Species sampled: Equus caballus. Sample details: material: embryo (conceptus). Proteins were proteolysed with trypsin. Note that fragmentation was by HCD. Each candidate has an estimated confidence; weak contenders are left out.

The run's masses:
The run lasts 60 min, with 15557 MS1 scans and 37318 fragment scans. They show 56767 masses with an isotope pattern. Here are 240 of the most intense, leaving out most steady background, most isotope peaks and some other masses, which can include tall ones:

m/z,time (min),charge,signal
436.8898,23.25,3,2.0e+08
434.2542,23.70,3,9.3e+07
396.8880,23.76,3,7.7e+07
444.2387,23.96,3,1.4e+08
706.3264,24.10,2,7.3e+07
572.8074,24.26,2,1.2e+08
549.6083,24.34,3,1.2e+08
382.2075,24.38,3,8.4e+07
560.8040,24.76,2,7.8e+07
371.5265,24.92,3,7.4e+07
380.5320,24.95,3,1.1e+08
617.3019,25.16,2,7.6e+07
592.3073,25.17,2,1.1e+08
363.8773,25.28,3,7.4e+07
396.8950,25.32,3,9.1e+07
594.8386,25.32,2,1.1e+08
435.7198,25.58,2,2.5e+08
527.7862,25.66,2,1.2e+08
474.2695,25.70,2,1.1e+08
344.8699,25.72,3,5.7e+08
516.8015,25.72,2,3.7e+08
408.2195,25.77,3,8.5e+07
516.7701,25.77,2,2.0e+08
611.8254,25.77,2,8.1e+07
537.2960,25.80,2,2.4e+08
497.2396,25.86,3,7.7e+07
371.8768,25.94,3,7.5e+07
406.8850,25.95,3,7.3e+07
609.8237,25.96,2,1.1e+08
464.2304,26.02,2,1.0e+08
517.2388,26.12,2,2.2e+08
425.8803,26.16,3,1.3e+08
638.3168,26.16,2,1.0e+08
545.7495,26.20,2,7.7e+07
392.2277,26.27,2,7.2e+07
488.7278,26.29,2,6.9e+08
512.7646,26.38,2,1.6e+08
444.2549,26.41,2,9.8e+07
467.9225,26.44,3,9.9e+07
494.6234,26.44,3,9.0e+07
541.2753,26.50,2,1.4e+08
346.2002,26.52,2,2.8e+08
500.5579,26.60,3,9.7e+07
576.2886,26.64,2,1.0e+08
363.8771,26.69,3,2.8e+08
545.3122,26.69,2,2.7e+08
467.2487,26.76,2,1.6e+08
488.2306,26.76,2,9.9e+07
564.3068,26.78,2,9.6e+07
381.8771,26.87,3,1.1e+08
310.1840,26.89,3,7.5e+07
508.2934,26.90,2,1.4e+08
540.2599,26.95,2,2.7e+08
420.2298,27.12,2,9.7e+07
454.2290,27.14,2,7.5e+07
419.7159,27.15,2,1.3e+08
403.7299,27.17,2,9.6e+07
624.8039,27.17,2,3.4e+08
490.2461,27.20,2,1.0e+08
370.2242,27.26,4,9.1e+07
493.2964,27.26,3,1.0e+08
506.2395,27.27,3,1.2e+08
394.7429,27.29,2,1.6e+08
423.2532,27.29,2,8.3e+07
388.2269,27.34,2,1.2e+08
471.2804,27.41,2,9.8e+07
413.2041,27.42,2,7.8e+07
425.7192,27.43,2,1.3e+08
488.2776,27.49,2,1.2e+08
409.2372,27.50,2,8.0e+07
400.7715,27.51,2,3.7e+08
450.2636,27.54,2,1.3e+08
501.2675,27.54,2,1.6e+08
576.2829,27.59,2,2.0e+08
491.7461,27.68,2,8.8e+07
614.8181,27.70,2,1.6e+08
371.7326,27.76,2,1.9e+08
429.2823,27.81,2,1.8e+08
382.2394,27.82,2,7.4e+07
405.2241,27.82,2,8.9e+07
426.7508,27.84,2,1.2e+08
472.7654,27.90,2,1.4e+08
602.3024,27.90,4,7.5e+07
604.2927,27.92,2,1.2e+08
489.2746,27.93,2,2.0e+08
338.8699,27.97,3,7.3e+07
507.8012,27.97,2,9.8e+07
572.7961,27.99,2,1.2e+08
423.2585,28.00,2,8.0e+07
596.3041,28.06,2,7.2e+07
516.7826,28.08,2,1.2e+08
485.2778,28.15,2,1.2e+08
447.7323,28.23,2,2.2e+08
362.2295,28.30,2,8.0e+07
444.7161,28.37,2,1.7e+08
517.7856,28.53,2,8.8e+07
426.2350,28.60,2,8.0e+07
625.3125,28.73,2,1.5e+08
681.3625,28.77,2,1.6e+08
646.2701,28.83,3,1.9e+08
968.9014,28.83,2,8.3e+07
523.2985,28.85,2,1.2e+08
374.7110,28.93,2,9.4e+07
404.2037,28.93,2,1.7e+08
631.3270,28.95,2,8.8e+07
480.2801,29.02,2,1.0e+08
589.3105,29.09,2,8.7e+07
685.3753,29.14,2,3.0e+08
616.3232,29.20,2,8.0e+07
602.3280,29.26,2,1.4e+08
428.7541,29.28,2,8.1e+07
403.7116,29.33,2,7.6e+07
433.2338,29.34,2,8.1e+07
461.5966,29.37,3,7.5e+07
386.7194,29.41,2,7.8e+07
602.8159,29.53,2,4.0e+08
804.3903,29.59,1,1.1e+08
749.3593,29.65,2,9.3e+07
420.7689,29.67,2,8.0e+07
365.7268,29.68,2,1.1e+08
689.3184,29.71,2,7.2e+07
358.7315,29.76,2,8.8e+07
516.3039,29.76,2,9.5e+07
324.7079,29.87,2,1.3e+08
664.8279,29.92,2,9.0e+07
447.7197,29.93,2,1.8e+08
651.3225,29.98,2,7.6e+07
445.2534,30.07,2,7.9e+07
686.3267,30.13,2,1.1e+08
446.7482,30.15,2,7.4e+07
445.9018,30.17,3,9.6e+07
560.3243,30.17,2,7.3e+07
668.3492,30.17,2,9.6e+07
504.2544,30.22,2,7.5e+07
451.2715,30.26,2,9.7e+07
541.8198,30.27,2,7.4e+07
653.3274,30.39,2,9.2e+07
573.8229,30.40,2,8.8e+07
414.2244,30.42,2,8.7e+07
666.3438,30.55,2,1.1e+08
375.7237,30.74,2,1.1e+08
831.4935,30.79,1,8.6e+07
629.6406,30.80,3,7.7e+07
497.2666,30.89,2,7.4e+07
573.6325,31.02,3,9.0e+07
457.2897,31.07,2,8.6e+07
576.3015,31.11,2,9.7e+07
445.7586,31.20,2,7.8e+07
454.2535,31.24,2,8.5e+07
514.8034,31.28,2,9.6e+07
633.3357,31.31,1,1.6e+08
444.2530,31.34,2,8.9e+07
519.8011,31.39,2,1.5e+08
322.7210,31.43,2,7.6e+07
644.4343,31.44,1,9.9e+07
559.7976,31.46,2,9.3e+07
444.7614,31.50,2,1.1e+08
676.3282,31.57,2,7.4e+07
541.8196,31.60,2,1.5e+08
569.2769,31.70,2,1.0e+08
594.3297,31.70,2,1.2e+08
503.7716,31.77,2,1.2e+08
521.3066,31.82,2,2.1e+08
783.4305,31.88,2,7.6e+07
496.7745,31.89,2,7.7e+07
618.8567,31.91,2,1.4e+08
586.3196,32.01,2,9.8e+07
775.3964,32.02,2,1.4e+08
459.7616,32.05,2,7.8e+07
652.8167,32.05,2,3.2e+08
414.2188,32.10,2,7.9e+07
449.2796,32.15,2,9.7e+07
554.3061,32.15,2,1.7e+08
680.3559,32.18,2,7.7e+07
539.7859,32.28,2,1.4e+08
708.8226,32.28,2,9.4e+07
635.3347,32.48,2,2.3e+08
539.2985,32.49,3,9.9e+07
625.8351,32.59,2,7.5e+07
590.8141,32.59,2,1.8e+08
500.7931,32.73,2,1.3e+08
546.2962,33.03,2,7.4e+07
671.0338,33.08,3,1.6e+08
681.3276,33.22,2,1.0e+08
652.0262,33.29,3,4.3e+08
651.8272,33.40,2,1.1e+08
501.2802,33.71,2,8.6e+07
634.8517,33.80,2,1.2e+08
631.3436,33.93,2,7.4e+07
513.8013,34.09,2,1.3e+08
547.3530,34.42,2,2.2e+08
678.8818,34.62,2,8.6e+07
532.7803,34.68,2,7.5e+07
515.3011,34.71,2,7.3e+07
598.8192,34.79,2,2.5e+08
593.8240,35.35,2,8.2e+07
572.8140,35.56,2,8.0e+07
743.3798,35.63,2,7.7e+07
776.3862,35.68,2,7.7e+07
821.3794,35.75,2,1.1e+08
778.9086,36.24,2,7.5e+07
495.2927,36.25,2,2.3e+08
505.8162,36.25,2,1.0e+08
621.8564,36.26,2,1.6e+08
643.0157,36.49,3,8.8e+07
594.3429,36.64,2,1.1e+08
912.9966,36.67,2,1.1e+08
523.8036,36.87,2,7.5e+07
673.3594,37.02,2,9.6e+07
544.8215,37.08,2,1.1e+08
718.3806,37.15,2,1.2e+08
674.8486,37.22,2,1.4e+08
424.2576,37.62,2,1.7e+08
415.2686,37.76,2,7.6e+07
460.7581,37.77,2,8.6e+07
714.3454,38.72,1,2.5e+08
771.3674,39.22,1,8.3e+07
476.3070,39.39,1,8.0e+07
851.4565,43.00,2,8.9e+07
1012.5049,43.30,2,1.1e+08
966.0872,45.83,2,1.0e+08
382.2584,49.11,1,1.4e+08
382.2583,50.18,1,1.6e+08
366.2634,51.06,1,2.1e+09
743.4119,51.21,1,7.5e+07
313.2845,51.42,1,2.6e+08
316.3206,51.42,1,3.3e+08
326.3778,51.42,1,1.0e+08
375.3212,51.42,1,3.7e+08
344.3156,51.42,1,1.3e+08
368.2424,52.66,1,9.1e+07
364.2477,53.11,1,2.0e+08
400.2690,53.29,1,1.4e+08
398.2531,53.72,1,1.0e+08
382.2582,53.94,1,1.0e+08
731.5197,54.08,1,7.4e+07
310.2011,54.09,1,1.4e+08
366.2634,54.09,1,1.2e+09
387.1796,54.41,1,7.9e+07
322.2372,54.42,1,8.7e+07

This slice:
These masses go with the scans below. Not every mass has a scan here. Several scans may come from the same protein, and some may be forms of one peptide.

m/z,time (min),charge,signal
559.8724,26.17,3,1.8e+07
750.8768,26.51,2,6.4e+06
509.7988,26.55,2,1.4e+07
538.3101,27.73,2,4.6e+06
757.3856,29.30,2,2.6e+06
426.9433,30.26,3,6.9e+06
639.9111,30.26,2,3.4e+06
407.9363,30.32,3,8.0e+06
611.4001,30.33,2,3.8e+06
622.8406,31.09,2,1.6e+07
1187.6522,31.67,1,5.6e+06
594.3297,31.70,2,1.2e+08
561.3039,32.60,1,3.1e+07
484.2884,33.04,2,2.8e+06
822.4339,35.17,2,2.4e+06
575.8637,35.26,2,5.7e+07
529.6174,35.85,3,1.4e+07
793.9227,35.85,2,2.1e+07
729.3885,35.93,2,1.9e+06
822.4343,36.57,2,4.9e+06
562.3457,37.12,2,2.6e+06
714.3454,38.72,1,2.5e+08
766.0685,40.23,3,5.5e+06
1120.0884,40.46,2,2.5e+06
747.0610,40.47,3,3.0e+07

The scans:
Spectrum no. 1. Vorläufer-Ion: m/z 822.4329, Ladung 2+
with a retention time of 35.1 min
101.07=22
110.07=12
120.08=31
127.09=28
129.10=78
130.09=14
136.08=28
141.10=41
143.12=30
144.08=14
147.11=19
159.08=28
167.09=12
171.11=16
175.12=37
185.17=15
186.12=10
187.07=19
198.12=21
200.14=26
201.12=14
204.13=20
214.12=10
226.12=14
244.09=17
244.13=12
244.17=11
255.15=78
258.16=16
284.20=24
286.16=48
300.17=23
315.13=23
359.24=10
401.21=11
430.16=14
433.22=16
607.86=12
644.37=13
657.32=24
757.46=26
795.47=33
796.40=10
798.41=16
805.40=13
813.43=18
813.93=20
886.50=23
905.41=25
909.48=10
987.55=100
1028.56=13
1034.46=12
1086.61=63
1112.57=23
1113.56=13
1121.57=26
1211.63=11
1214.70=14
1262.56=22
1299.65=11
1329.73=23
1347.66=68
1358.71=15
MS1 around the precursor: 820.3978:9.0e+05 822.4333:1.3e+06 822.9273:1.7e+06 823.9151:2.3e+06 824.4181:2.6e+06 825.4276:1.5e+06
What it could be:
* DAQDKVTELE(+57.02)VALR: fair
Protein: Keratin, type II cytoskeletal 8 (KRT8, F6WKL7) (or a close relative), if the peptide is right
Explained peaks: y1 +R (175.12), y3 +AL (359.24), y5 +E(+57.02)V (644.37), y6 +L (757.46), y7 +E (886.50), y8 +T (987.55), y9 +V (1086.61), y10 +K (1214.70), y10++ (607.86), y11 +D (1329.73), b2 +DA (187.07), b3 +Q (315.13), b4 +D (430.16), b6 +KV (657.32), a2 (159.08), parent-H2O++ (813.43), parent-NH3++ (813.93), int(VAL) (284.20), Q immonium (101.07)

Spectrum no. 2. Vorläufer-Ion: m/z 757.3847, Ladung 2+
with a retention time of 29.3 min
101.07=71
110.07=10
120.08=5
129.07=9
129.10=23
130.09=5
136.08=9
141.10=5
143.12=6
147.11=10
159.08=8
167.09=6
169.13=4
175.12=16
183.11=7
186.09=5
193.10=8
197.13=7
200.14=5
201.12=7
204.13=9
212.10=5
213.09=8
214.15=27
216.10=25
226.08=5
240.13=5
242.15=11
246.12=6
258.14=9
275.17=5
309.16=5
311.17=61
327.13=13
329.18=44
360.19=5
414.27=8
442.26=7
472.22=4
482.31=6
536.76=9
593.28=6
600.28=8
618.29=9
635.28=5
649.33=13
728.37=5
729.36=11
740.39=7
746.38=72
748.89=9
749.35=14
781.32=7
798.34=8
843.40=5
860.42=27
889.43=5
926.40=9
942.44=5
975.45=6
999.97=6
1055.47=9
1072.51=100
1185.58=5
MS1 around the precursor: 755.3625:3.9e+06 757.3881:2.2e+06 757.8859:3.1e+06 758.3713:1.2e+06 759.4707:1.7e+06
What it could be:
* ISQIPDNPPNYQK: firm
Protein: Terpene cyclase/mutase family member (LSS, A0A5F5PKW5)
Explained peaks: y1 +K (147.11), y2 +Q (275.17), y5 +PNY (649.33), y6 +P (746.38), y7 +N (860.42), y8 +D (975.45), y9 +P (1072.51), y9++ (536.76), b2 +IS (201.12), b3 +Q (329.18), b4 +I (442.26), y1-H2O (129.10), y1-NH3 (130.09), y2-NH3 (258.14), y6-NH3 (729.36), y7-NH3 (843.40), y9-NH3 (1055.47), b2-H2O (183.11), b3-H2O (311.17), a4 (414.27), int(NP) (212.10), int(PD) (213.09), int(QI-CO) (214.15), int(SQ) (216.10), int(QI) (242.15), int(NPP) (309.16), int(PDN) (327.13), int(PPNY) (472.22), int(PPNYQ) (600.28), int(PDNPPN) (635.28), Q immonium (101.07), Y immonium (136.08)

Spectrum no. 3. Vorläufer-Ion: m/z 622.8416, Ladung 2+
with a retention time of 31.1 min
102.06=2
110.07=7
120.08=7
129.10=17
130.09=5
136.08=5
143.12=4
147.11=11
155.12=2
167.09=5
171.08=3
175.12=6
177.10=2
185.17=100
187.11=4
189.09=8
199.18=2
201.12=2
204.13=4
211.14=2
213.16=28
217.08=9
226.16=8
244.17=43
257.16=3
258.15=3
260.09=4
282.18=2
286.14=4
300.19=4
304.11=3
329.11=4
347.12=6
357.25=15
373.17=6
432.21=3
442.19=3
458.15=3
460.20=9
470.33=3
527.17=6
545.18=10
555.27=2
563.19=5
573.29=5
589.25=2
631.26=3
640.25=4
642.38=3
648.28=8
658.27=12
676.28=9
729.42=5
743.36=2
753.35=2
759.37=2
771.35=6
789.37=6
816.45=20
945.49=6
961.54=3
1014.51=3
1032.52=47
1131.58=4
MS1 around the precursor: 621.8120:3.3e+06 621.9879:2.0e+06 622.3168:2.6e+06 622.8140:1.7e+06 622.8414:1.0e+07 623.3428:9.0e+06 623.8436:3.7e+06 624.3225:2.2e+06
What it could be:
* LVSESSD(+57.02)ILPK: good
Protein: Keratin, type II cytoskeletal 8 (KRT8, F6WKL7) (or a close relative)
Explained peaks: y1 +K (147.11), y2 +P (244.17), y3 +L (357.25), y4 +I (470.33), y5 +D(+57.02) (642.38), y6 +S (729.42), y7 +S (816.45), y8 +E (945.49), y9 +S (1032.52), y10 +V (1131.58), b2 +LV (213.16), b3 +S (300.19), y1-H2O (129.10), y1-NH3 (130.09), y2-H2O (226.16), y9-H2O (1014.51), b3-H2O (282.18), a2 (185.17), int(VS) (187.11), int(SE-CO) (189.09), int(LP) (211.14), int(SE) (217.08), int(D(+57.02)I-CO) (258.15), int(SD(+57.02)) (260.09), int(D(+57.02)I) (286.14), int(SES) (304.11), int(SSD(+57.02)-H2O) (329.11), int(SSD(+57.02)) (347.12), int(SD(+57.02)I) (373.17), int(SSD(+57.02)I) (460.20), E immonium (102.06)

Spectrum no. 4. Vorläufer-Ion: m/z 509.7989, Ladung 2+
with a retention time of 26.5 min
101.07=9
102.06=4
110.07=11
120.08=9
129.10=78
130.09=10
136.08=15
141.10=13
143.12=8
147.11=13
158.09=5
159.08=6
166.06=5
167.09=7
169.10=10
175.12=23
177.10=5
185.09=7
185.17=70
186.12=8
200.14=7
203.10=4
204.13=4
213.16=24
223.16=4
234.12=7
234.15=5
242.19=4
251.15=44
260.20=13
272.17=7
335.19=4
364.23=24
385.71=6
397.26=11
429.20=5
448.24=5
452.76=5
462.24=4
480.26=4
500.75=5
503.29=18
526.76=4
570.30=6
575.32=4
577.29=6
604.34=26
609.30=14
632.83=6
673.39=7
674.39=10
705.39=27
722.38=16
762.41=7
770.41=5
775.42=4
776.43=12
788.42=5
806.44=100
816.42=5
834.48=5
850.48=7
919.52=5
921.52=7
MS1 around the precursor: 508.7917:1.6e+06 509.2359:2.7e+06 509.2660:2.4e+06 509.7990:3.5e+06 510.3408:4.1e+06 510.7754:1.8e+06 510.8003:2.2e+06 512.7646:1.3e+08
What it could be:
* VITTTGSAIR: firm
Protein: Placenta-expressed transcript 1 protein (PLET1, A0A3Q2HZL6)
Explained peaks: y1 +R (175.12), y5 (503.29), y6 +T (604.34), y7 +T (705.39), y8 +T (806.44), y9 +I (919.52), b2 +VI (213.16), y1-NH3 (158.09), y8-H2O (788.42), a2 (185.17)

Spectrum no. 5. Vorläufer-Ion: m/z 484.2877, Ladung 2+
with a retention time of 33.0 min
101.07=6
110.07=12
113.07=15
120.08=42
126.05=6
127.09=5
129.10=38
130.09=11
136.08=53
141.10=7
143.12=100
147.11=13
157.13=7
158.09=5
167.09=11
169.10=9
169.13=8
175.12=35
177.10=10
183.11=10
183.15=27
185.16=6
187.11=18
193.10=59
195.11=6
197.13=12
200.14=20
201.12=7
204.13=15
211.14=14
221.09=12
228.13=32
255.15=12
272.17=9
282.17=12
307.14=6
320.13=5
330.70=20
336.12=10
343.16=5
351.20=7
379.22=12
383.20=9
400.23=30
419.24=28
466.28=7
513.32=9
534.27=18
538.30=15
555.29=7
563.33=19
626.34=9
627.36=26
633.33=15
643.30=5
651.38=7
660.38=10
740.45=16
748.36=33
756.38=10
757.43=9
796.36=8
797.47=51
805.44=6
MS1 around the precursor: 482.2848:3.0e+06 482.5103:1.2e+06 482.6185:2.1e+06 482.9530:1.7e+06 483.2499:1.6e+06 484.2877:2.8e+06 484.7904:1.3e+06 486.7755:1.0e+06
What it could be:
* (+57.02)-IGLNLPAGR: good
Protein: Transcription factor AP-2-alpha (TFAP2A, A0A3Q2H3H0)
Explained peaks: y1 +R (175.12), y4 +PAG (400.23), y5 +L (513.32), y6 +N (627.36), y7 +L (740.45), y8 +G (797.47), b2 +(+57.02)-IG (228.13), y1-NH3 (158.09), y4-NH3 (383.20), a1 (143.12), a2 (200.14)

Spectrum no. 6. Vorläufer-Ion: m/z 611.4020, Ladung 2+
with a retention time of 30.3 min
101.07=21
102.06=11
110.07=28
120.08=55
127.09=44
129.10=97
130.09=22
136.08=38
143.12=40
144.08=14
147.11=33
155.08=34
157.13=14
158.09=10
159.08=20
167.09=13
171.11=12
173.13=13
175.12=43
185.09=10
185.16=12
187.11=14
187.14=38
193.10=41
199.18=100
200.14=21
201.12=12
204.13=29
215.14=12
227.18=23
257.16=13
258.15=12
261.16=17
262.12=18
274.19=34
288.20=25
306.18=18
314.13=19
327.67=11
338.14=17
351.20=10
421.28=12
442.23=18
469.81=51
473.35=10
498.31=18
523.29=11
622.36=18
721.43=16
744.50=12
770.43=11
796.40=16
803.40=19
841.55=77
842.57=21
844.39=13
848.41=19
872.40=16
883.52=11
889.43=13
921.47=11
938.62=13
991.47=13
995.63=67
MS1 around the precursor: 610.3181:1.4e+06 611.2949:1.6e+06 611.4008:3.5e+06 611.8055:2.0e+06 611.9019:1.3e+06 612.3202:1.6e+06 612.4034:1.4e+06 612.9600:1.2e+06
What it could be:
* LIGPPSAIVVKK: firm
Protein: Keratin, type II cytoskeletal 8 (KRT8, F6WKL7) (or a close relative)
Explained peaks: y1 +K (147.11), y4 +VVK (473.35), y7 +SAI (744.50), y8 +P (841.55), y8++ (421.28), y9++ +P (469.81), y10 +G (995.63), y10++ (498.31), b2 +LI (227.18), y1-H2O (129.10), y1-NH3 (130.09), a2 (199.18)

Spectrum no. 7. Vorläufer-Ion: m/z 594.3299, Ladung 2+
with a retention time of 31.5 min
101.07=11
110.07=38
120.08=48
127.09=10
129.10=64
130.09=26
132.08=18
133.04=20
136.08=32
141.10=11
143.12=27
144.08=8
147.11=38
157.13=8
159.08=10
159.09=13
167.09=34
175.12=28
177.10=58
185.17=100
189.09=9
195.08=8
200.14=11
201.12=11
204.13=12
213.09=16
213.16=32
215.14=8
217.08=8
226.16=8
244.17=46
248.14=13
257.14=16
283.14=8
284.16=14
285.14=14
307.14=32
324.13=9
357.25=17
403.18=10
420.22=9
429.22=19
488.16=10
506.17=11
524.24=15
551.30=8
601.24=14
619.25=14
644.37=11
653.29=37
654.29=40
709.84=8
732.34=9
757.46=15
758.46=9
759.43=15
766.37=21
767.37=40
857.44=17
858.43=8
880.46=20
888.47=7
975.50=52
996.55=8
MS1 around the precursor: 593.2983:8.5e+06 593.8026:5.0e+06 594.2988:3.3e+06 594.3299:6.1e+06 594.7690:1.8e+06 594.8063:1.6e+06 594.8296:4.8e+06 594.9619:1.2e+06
Relative to scan 3, this peptide measures about 57.02 Da lighter. The peaks in common include that scan's b2, y1, y2 and y3. Moved by the same mass: that scan's y8 to 888.47, y9 to 975.50.
What it could be:
* LVSESSDILPK: firm
Protein: Keratin, type II cytoskeletal 8 (KRT8, F6WKL7) (or a close relative)
Explained peaks: y1 +K (147.11), y2 +P (244.17), y3 +L (357.25), y8 (888.47), y9 +S (975.50), b2 +LV (213.16), y1-H2O (129.10), y1-NH3 (130.09), y2-H2O (226.16), a2 (185.17), int(VSES) (403.18)

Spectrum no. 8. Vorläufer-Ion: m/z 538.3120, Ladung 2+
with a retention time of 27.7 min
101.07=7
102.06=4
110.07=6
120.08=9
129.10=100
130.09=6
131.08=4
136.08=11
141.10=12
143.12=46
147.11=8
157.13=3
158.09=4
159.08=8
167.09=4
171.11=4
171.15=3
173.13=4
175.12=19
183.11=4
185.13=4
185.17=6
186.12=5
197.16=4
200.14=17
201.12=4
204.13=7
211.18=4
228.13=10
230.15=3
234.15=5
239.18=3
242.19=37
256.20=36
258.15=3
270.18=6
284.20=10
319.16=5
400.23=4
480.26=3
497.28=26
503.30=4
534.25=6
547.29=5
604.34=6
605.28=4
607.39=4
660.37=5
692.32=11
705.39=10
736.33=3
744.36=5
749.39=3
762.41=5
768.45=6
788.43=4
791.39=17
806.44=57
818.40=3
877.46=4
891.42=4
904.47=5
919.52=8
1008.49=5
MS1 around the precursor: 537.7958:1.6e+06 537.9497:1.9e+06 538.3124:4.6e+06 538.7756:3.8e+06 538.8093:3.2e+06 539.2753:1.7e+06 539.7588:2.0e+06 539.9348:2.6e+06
Compared with scan 4, the neutral mass is about 57.03 Da heavier. Recurring here: that scan's y1, y5, y6, y7, y8 and y9. Moved by the same mass: that scan's b2 to 270.18.
What it could be:
* (+57.02)-VITTTGSAIR: good
Protein: Placenta-expressed transcript 1 protein (PLET1, A0A3Q2HZL6)
Explained peaks: y1 +R (175.12), y5 (503.30), y6 +T (604.34), y7 +T (705.39), y8 +T (806.44), y9 +I (919.52), b2 +(+57.02)-VI (270.18), y1-NH3 (158.09), a1 (129.10), a2 (242.19)

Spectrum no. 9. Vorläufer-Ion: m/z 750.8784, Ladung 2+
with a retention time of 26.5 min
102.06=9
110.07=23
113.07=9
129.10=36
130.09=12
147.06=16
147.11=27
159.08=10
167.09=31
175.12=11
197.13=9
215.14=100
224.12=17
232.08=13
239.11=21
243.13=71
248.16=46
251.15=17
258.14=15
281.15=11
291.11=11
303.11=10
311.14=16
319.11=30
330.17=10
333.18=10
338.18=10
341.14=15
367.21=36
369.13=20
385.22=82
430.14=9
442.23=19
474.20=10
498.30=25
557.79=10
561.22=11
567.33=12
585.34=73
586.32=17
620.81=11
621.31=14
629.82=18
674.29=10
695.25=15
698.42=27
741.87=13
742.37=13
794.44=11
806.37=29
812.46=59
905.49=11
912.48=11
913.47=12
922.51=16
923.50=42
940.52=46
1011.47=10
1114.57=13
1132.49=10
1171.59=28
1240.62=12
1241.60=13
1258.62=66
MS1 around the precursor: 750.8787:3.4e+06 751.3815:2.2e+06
What it could be: unknown

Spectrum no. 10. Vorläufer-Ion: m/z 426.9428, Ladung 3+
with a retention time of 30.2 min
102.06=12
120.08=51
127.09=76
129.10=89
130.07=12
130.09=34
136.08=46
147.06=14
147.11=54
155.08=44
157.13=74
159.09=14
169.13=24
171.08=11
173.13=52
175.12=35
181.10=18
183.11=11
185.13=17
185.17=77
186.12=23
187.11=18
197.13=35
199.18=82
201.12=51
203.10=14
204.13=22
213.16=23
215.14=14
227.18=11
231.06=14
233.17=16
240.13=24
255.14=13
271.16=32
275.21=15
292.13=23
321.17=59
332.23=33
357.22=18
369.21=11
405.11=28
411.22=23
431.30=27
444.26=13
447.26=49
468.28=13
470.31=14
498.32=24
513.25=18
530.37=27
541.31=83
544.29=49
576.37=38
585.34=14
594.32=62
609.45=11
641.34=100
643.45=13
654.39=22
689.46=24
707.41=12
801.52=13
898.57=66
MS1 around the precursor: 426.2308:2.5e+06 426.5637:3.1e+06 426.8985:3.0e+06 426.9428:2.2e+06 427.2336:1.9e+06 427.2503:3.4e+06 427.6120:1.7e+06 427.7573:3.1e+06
Relative to scan 6, this peptide measures about 57.02 Da heavier. Shared peaks include scan 6's b2 and y1. Moved by the same mass, divided by the ion's charge: that scan's y4 to 530.37, y7 to 801.52, y8 to 898.57, y9++ to 498.32.
What it could be:
* LIGPPSAIVVK(+57.02)K: fair
Protein: Keratin, type II cytoskeletal 8 (KRT8, F6WKL7) (or a close relative), if the peptide is right
Explained peaks: y1 +K (147.11), y2 +K(+57.02) (332.23), y3 +V (431.30), y4 +V (530.37), y5 +I (643.45), y7 +SA (801.52), y8 +P (898.57), y9++ +P (498.32), b2 +LI (227.18), y1-H2O (129.10), y1-NH3 (130.09), a2 (199.18)

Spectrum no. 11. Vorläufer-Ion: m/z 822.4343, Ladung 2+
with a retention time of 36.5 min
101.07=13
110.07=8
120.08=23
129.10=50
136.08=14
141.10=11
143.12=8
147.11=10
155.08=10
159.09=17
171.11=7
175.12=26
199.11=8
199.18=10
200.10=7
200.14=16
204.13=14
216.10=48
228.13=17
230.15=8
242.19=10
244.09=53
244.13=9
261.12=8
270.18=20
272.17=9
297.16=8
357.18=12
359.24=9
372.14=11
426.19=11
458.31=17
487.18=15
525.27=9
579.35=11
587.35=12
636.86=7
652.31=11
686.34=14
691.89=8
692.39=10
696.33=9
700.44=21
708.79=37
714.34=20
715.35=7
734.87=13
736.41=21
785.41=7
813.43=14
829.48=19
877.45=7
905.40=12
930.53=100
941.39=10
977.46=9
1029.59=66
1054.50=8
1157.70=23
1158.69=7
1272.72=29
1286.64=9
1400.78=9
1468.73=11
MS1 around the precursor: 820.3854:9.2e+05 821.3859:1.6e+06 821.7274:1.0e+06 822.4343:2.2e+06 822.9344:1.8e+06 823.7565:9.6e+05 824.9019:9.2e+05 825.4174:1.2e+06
What it could be:
* (+57.02)-DAQDKVTELEVALR: tentative
* D(+57.02)AQDKVTELEVALR: speculative
The peaks do not settle the modification site.
Protein: Keratin, type II cytoskeletal 8 (KRT8, F6WKL7) (or a close relative)
Explained peaks (best match): y1 +R (175.12), y3 +AL (359.24), y4 +V (458.31), y5 +E (587.35), y6 +L (700.44), y7 +E (829.48), y8 +T (930.53), y9 +V (1029.59), y10 +K (1157.70), y10++ (579.35), y11 +D (1272.72), y11++ (636.86), y12 +Q (1400.78), y13++ +A (736.41), b2 +(+57.02)-DA (244.09), b4 +QD (487.18), b6 +KV (714.34), y12-H2O++ (691.89), y12-NH3++ (692.39), b6-H2O (696.33), a2 (216.10), parent-H2O++ (813.43), int(VA-CO) (143.12), int(VA) (171.11), int(AQ) (200.10), int(DK) (244.13), Q immonium (101.07)

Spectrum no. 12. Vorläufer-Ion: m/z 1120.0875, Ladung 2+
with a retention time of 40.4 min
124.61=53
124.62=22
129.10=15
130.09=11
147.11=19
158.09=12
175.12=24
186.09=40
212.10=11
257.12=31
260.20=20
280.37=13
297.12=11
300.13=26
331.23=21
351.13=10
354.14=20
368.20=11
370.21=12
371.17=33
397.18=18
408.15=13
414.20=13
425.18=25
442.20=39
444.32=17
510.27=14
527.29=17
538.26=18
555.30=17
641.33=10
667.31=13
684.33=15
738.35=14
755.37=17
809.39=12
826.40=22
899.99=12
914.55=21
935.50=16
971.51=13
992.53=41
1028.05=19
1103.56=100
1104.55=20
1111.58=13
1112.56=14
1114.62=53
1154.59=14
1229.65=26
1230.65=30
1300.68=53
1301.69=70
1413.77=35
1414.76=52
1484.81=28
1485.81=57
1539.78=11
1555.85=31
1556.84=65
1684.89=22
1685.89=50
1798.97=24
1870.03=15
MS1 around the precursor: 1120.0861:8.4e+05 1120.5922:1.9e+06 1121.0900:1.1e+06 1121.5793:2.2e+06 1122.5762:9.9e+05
What it could be:
* GQNAALEAAIADAEQRGELAIK: firm
Protein: Keratin, type II cytoskeletal 8 (KRT8, F6WKL7) (or a close relative)
Explained peaks: y1 +K (147.11), y2 +I (260.20), y3 +A (331.23), y4 +L (444.32), y8 (914.55), y10 +AE (1114.62), y11 +D (1229.65), y12 +A (1300.68), y13 +I (1413.77), y14 +A (1484.81), y15 +A (1555.85), y16 +E (1684.89), b2 +GQ (186.09), b3 +N (300.13), b4 +A (371.17), b5 +A (442.20), b6 +L (555.30), b7 +E (684.33), b8 +A (755.37), b9 +A (826.40), y1-H2O (129.10), y1-NH3 (130.09), b4-NH3 (354.14), b5-NH3 (425.18), b6-NH3 (538.26), b7-NH3 (667.31), b8-NH3 (738.35), b9-NH3 (809.39), b11-H2O (992.53), a2 (158.09), a6 (527.29), parent-NH3++ (1111.58), int(NAA) (257.12), int(NAAL) (370.21), y11 13C (1230.65), y12 13C (1301.69), y13 13C (1414.76)

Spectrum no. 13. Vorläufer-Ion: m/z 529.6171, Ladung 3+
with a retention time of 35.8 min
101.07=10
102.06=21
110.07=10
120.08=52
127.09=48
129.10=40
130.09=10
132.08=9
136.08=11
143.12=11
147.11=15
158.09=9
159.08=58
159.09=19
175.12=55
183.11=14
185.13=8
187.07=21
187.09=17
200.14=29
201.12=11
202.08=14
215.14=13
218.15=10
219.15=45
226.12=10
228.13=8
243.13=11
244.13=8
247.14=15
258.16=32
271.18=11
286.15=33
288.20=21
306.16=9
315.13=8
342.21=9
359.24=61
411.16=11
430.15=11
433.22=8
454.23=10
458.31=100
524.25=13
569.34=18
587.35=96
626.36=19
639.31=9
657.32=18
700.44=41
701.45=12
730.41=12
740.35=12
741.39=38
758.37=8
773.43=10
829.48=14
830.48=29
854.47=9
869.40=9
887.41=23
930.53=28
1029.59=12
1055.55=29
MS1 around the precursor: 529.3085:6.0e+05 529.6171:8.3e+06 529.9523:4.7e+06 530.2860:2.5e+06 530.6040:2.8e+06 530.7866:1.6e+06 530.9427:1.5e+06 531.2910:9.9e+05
What it could be:
* DAQDKVTELEVALR: firm
Protein: Keratin, type II cytoskeletal 8 (KRT8, F6WKL7) (or a close relative)
Explained peaks: y1 +R (175.12), y2 +L (288.20), y3 +A (359.24), y4 +V (458.31), y5 +E (587.35), y6 +L (700.44), y7 +E (829.48), y8 +T (930.53), y9 +V (1029.59), b2 +DA (187.07), b3 +Q (315.13), b4 +D (430.15), b6 +KV (657.32), b7 +T (758.37), b8 +E (887.41), y1-NH3 (158.09), y2-NH3 (271.18), y3-NH3 (342.21), y5-H2O (569.34), b6-H2O (639.31), b7-H2O (740.35), b8-H2O (869.40), a2 (159.08), int(VT-H2O) (183.11), int(AL) (185.13), int(VT) (201.12), int(EL-CO) (215.14), int(EL) (243.13), int(DK) (244.13), Q immonium (101.07), E immonium (102.06)

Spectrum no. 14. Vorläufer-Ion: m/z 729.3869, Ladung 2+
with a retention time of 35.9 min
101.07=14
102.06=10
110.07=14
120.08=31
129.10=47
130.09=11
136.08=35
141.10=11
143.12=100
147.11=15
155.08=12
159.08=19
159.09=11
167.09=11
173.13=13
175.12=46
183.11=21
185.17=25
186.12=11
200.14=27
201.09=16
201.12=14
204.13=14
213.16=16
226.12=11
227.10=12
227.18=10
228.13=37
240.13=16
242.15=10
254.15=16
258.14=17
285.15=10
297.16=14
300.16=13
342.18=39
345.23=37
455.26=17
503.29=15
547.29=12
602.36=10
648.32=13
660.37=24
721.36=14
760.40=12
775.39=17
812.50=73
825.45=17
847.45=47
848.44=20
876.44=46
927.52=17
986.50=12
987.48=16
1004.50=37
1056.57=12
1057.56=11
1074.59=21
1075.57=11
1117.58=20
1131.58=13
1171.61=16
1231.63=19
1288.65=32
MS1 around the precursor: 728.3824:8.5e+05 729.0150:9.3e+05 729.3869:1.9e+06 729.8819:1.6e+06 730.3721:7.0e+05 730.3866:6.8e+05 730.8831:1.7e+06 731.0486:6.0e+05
What it could be:
* LSAEEDPLVQSLR as its M+1 isotope: firm
Protein: Terpene cyclase/mutase family member (LSS, A0A5F5PKW5)
Explained peaks: y1 +R (175.12), y4 +QSL (503.29), y5 +V (602.36), y7 +PL (812.50), y8 +D (927.52), y9 +E (1056.57), b2 +LS (201.12), y8-H2O++ (455.26), b2-H2O (183.11), b3-H2O (254.15), a2 (173.13), Q immonium (101.07), E immonium (102.06)

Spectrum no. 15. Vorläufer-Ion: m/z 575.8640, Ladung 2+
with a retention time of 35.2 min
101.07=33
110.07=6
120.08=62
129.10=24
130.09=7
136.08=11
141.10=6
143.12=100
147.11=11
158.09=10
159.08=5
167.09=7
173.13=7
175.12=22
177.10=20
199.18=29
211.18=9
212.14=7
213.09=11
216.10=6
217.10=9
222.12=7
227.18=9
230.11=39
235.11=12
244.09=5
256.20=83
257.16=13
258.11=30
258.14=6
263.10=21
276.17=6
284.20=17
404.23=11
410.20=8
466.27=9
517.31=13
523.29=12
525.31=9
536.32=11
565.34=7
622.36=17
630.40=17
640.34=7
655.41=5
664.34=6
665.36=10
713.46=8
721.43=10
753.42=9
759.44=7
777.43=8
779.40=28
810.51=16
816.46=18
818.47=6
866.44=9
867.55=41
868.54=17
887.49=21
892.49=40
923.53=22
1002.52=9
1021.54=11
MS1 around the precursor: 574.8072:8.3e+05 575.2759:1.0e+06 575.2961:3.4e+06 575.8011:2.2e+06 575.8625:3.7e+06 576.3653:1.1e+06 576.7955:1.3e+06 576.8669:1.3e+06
What it could be:
* (+57.02)-LIGPPSAIVVK: tentative
Protein: Keratin, type II cytoskeletal 8 (KRT8, F6WKL7) (or a close relative), if the peptide is right
Explained peaks: y1 +K (147.11), y7 (713.46), y8 +P (810.51), b2 +(+57.02)-LI (284.20), b6 (622.36), y1-H2O (129.10), y1-NH3 (130.09), b5-H2O (517.31), a1 (143.12), a2 (256.20), int(PPSAI) (466.27), int(PPSAIV) (565.34)

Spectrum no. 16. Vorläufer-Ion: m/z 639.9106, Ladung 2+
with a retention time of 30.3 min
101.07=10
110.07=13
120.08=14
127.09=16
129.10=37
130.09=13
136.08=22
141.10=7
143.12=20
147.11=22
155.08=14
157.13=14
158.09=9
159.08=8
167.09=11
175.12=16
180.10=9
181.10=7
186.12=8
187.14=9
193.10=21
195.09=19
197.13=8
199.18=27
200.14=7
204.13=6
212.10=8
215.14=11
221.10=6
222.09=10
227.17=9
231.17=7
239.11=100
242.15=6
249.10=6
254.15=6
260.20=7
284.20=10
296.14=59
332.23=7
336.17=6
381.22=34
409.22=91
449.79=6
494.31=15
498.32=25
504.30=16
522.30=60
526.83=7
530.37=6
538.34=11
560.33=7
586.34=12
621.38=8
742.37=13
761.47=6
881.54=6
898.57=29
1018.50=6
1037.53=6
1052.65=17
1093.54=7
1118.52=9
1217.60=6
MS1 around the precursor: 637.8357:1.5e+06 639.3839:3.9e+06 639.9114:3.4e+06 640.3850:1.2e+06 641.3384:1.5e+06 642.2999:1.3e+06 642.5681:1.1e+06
Compared with scan 6, this peptide measures about 57.02 Da heavier. Recurring here: scan 6's b2 and y1. Moved by the same mass, divided by the ion's charge: scan 6's y4 to 530.37, y8 to 898.57, y8++ to 449.79, y9++ to 498.32, y10 to 1052.65.
What it could be:
* LIGPPSAIVVK(+57.02)K: fair
Protein: Keratin, type II cytoskeletal 8 (KRT8, F6WKL7) (or a close relative), if the peptide is right
Explained peaks: y1 +K (147.11), y2 +K(+57.02) (332.23), y4 +VV (530.37), y8 (898.57), y8++ (449.79), y9++ +P (498.32), y10 +G (1052.65), y10++ (526.83), b2 +LI (227.17), b3 +G (284.20), y1-H2O (129.10), y1-NH3 (130.09), y8-NH3 (881.54), a2 (199.18)

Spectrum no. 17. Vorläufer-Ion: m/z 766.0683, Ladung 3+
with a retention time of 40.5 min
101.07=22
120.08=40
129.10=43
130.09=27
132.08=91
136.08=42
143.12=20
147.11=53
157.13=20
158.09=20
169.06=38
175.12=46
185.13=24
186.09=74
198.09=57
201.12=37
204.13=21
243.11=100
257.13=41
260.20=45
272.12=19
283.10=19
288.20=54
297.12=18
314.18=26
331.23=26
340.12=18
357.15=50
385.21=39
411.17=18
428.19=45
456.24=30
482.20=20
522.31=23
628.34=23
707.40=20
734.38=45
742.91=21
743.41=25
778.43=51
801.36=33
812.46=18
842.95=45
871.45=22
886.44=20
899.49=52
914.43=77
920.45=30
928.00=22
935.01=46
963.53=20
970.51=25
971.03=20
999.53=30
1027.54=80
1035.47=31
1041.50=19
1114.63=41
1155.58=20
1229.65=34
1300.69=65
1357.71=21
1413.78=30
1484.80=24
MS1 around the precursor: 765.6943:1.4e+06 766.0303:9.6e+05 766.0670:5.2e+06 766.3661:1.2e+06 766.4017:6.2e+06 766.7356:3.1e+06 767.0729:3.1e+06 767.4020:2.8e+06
What it could be:
* (+57.02)-GQNAALEAAIADAEQRGELAIK: speculative
Protein: Keratin, type II cytoskeletal 8 (KRT8, F6WKL7) (or a close relative), if the peptide is right
Explained peaks: y1 +K (147.11), y2 +I (260.20), y3 +A (331.23), y10 (1114.63), y11 +D (1229.65), y12 +A (1300.69), y13 +I (1413.78), y14 +A (1484.80), y14++ (742.91), y15++ +A (778.43), y16++ +E (842.95), y17++ +L (899.49), y18++ +A (935.01), b2 +(+57.02)-GQ (243.11), b3 +N (357.15), b4 +A (428.19), y1-H2O (129.10), y1-NH3 (130.09), b3-NH3 (340.12), b4-NH3 (411.17), b5-NH3 (482.20), int(AL-CO) (157.13), int(NA-CO) (158.09), int(AL) (185.13), int(NA) (186.09), int(NAA) (257.13), int(EAA) (272.12), int(AALE) (385.21), Q immonium (101.07), y14++ 13C (743.41)

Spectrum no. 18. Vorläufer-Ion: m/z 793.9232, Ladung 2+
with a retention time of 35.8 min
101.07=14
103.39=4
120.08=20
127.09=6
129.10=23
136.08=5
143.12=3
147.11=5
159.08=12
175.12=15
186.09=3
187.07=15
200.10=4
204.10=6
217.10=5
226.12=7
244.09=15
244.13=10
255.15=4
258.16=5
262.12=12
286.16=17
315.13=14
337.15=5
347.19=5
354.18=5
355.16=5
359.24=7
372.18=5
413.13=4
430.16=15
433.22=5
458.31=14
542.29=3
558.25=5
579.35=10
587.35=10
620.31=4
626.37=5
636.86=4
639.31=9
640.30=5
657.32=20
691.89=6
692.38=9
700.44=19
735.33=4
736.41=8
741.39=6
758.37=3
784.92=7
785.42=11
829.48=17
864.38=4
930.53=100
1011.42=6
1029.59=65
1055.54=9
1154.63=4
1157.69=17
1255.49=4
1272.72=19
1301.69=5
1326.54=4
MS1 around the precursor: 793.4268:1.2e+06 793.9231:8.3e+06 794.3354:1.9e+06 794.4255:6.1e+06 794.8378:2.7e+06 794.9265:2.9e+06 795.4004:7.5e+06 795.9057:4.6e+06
Same neutral mass as scan 13, in a different charge state and at about the same time. Shared peaks include scan 13's y1, y3, y4, y5, y6, y7, y8 and y9.
What it could be:
* DAQDKVTELEVALR: firm
Protein: Keratin, type II cytoskeletal 8 (KRT8, F6WKL7) (or a close relative)
Explained peaks: y1 +R (175.12), y3 +AL (359.24), y4 +V (458.31), y5 +E (587.35), y6 +L (700.44), y7 +E (829.48), y8 +T (930.53), y9 +V (1029.59), y10 +K (1157.69), y10++ (579.35), y11 +D (1272.72), y11++ (636.86), y13++ +AQ (736.41), b2 +DA (187.07), b3 +Q (315.13), b4 +D (430.16), b5 +K (558.25), b6 +V (657.32), b7 +T (758.37), y12-H2O++ (691.89), y12-NH3++ (692.38), b4-NH3 (413.13), b6-H2O (639.31), b6-NH3 (640.30), a2 (159.08), parent-H2O++ (784.92), parent-NH3++ (785.42), int(AQ) (200.10), int(QD) (244.09), int(DK) (244.13), Q immonium (101.07)

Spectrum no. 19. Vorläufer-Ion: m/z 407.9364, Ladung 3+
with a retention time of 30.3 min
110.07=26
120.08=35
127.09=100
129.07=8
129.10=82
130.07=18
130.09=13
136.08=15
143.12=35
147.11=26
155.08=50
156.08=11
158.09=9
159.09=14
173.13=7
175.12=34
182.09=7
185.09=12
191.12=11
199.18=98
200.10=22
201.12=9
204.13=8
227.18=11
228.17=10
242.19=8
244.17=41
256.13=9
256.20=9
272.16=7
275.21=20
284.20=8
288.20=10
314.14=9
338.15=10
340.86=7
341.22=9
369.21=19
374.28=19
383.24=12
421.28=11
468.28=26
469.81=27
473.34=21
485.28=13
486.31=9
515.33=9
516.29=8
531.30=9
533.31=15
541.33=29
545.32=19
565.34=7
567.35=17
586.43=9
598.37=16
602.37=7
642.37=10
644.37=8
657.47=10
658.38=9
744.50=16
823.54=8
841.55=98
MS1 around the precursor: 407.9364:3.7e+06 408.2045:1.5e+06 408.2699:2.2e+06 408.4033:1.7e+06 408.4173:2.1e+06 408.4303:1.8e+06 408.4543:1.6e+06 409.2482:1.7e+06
Same neutral mass as scan 6, in a different charge state and at about the same time. Recurring here: scan 6's b2, y1, y4, y7, y8, y8++ and y9++.
What it could be:
* LIGPPSAIVVKK: firm
Protein: Keratin, type II cytoskeletal 8 (KRT8, F6WKL7) (or a close relative)
Explained peaks: y1 +K (147.11), y2 +K (275.21), y3 +V (374.28), y4 +V (473.34), y5 +I (586.43), y6 +A (657.47), y7 +S (744.50), y8 +P (841.55), y8++ (421.28), y9++ +P (469.81), b2 +LI (227.18), b3 +G (284.20), b6 +PPS (565.34), y1-H2O (129.10), y1-NH3 (130.09), y8-H2O (823.54), a2 (199.18), a3 (256.20), int(PSA) (256.13), int(SAI) (272.16), int(PSAI) (369.21), int(PSAIV) (468.28), int(PSAIVV) (567.35)

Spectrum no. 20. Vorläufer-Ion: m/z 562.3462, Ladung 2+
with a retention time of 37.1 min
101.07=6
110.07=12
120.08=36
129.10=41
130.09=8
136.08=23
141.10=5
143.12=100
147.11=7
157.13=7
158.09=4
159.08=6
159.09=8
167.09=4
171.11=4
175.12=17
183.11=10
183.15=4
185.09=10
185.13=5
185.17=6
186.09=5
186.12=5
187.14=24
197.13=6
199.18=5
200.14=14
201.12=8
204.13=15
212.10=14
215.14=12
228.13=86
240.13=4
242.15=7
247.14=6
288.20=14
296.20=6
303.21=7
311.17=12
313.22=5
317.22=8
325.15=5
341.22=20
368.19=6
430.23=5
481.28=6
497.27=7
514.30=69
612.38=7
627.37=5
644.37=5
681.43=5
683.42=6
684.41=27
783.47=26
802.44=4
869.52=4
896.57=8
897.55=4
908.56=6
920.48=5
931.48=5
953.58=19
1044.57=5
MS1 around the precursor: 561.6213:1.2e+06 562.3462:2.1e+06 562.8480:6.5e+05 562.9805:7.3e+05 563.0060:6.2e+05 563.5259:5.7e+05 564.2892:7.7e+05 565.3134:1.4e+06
What it could be:
* (+57.02)-IGIVGLPNVGK: good
Protein: Obg-like ATPase 1 (OLA1, A0A9L0SBX0)
Explained peaks: y1 +K (147.11), y2 +G (204.13), y3 +V (303.21), y5 +PN (514.30), y7 +GL (684.41), y8 +V (783.47), y9 +I (896.57), y10 +G (953.58), b1 +(+57.02)-I (171.11), b2 +G (228.13), b3 +I (341.22), y1-H2O (129.10), y1-NH3 (130.09), y2-H2O (186.12), y5-NH3 (497.27), a1 (143.12), a2 (200.14), a3 (313.22), int(PN) (212.10), int(PNV) (311.17), int(PNVG) (368.19)

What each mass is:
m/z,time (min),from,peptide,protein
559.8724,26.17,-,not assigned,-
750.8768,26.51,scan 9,not assigned,-
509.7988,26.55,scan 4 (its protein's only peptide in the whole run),VITTTGSAIR,PLET1 (rests on one peptide)
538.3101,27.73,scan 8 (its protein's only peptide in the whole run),(+57.02)-VITTTGSAIR,PLET1 (rests on one peptide)
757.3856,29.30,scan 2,ISQIPDNPPNYQK,LSS
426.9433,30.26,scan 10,LIGPPSAIVVK(+57.02)K (uncertain),"KRT8 (or a close relative), if the peptide is right"
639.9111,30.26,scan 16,LIGPPSAIVVK(+57.02)K (uncertain),"KRT8 (or a close relative), if the peptide is right"
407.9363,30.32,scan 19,LIGPPSAIVVKK,KRT8 (or a close relative)
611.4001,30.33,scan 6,LIGPPSAIVVKK,KRT8 (or a close relative)
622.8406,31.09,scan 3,LVSESSD(+57.02)ILPK,KRT8 (or a close relative)
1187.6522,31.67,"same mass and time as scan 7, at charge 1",LVSESSDILPK,KRT8 (or a close relative)
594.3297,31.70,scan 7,LVSESSDILPK,KRT8 (or a close relative)
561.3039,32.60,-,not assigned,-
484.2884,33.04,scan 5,(+57.02)-IGLNLPAGR,TFAP2A
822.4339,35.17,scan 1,DAQDKVTELE(+57.02)VALR (uncertain),"KRT8 (or a close relative), if the peptide is right"
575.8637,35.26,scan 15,(+57.02)-LIGPPSAIVVK (uncertain),"KRT8 (or a close relative), if the peptide is right"
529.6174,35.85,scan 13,DAQDKVTELEVALR,KRT8 (or a close relative)
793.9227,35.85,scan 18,DAQDKVTELEVALR,KRT8 (or a close relative)
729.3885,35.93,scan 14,LSAEEDPLVQSLR as its M+1 isotope,LSS
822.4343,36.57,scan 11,(+57.02)-DAQDKVTELEVALR (site uncertain),KRT8 (or a close relative)
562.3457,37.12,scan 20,(+57.02)-IGIVGLPNVGK,OLA1
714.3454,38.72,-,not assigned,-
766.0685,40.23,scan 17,(+57.02)-GQNAALEAAIADAEQRGELAIK (only a guess),"KRT8 (or a close relative), if the peptide is right"
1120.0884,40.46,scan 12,GQNAALEAAIADAEQRGELAIK,KRT8 (or a close relative)
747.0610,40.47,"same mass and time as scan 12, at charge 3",GQNAALEAAIADAEQRGELAIK,KRT8 (or a close relative)

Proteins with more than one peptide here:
- Scans 2 and 14: 2 peptides of Terpene cyclase/mutase family member (LSS, A0A5F5PKW5). These scans cover residues 248-260 and 420-432 of its 705 residues.
- Scans 3, 6, 7, 11, 12, 13, 18 and 19: 4 peptides of Keratin, type II cytoskeletal 8 (KRT8, F6WKL7). These scans cover residues 332-367, 463-474 and 482-492 of its 492 residues. Scans 1, 10, 15, 16 and 17 may belong here too.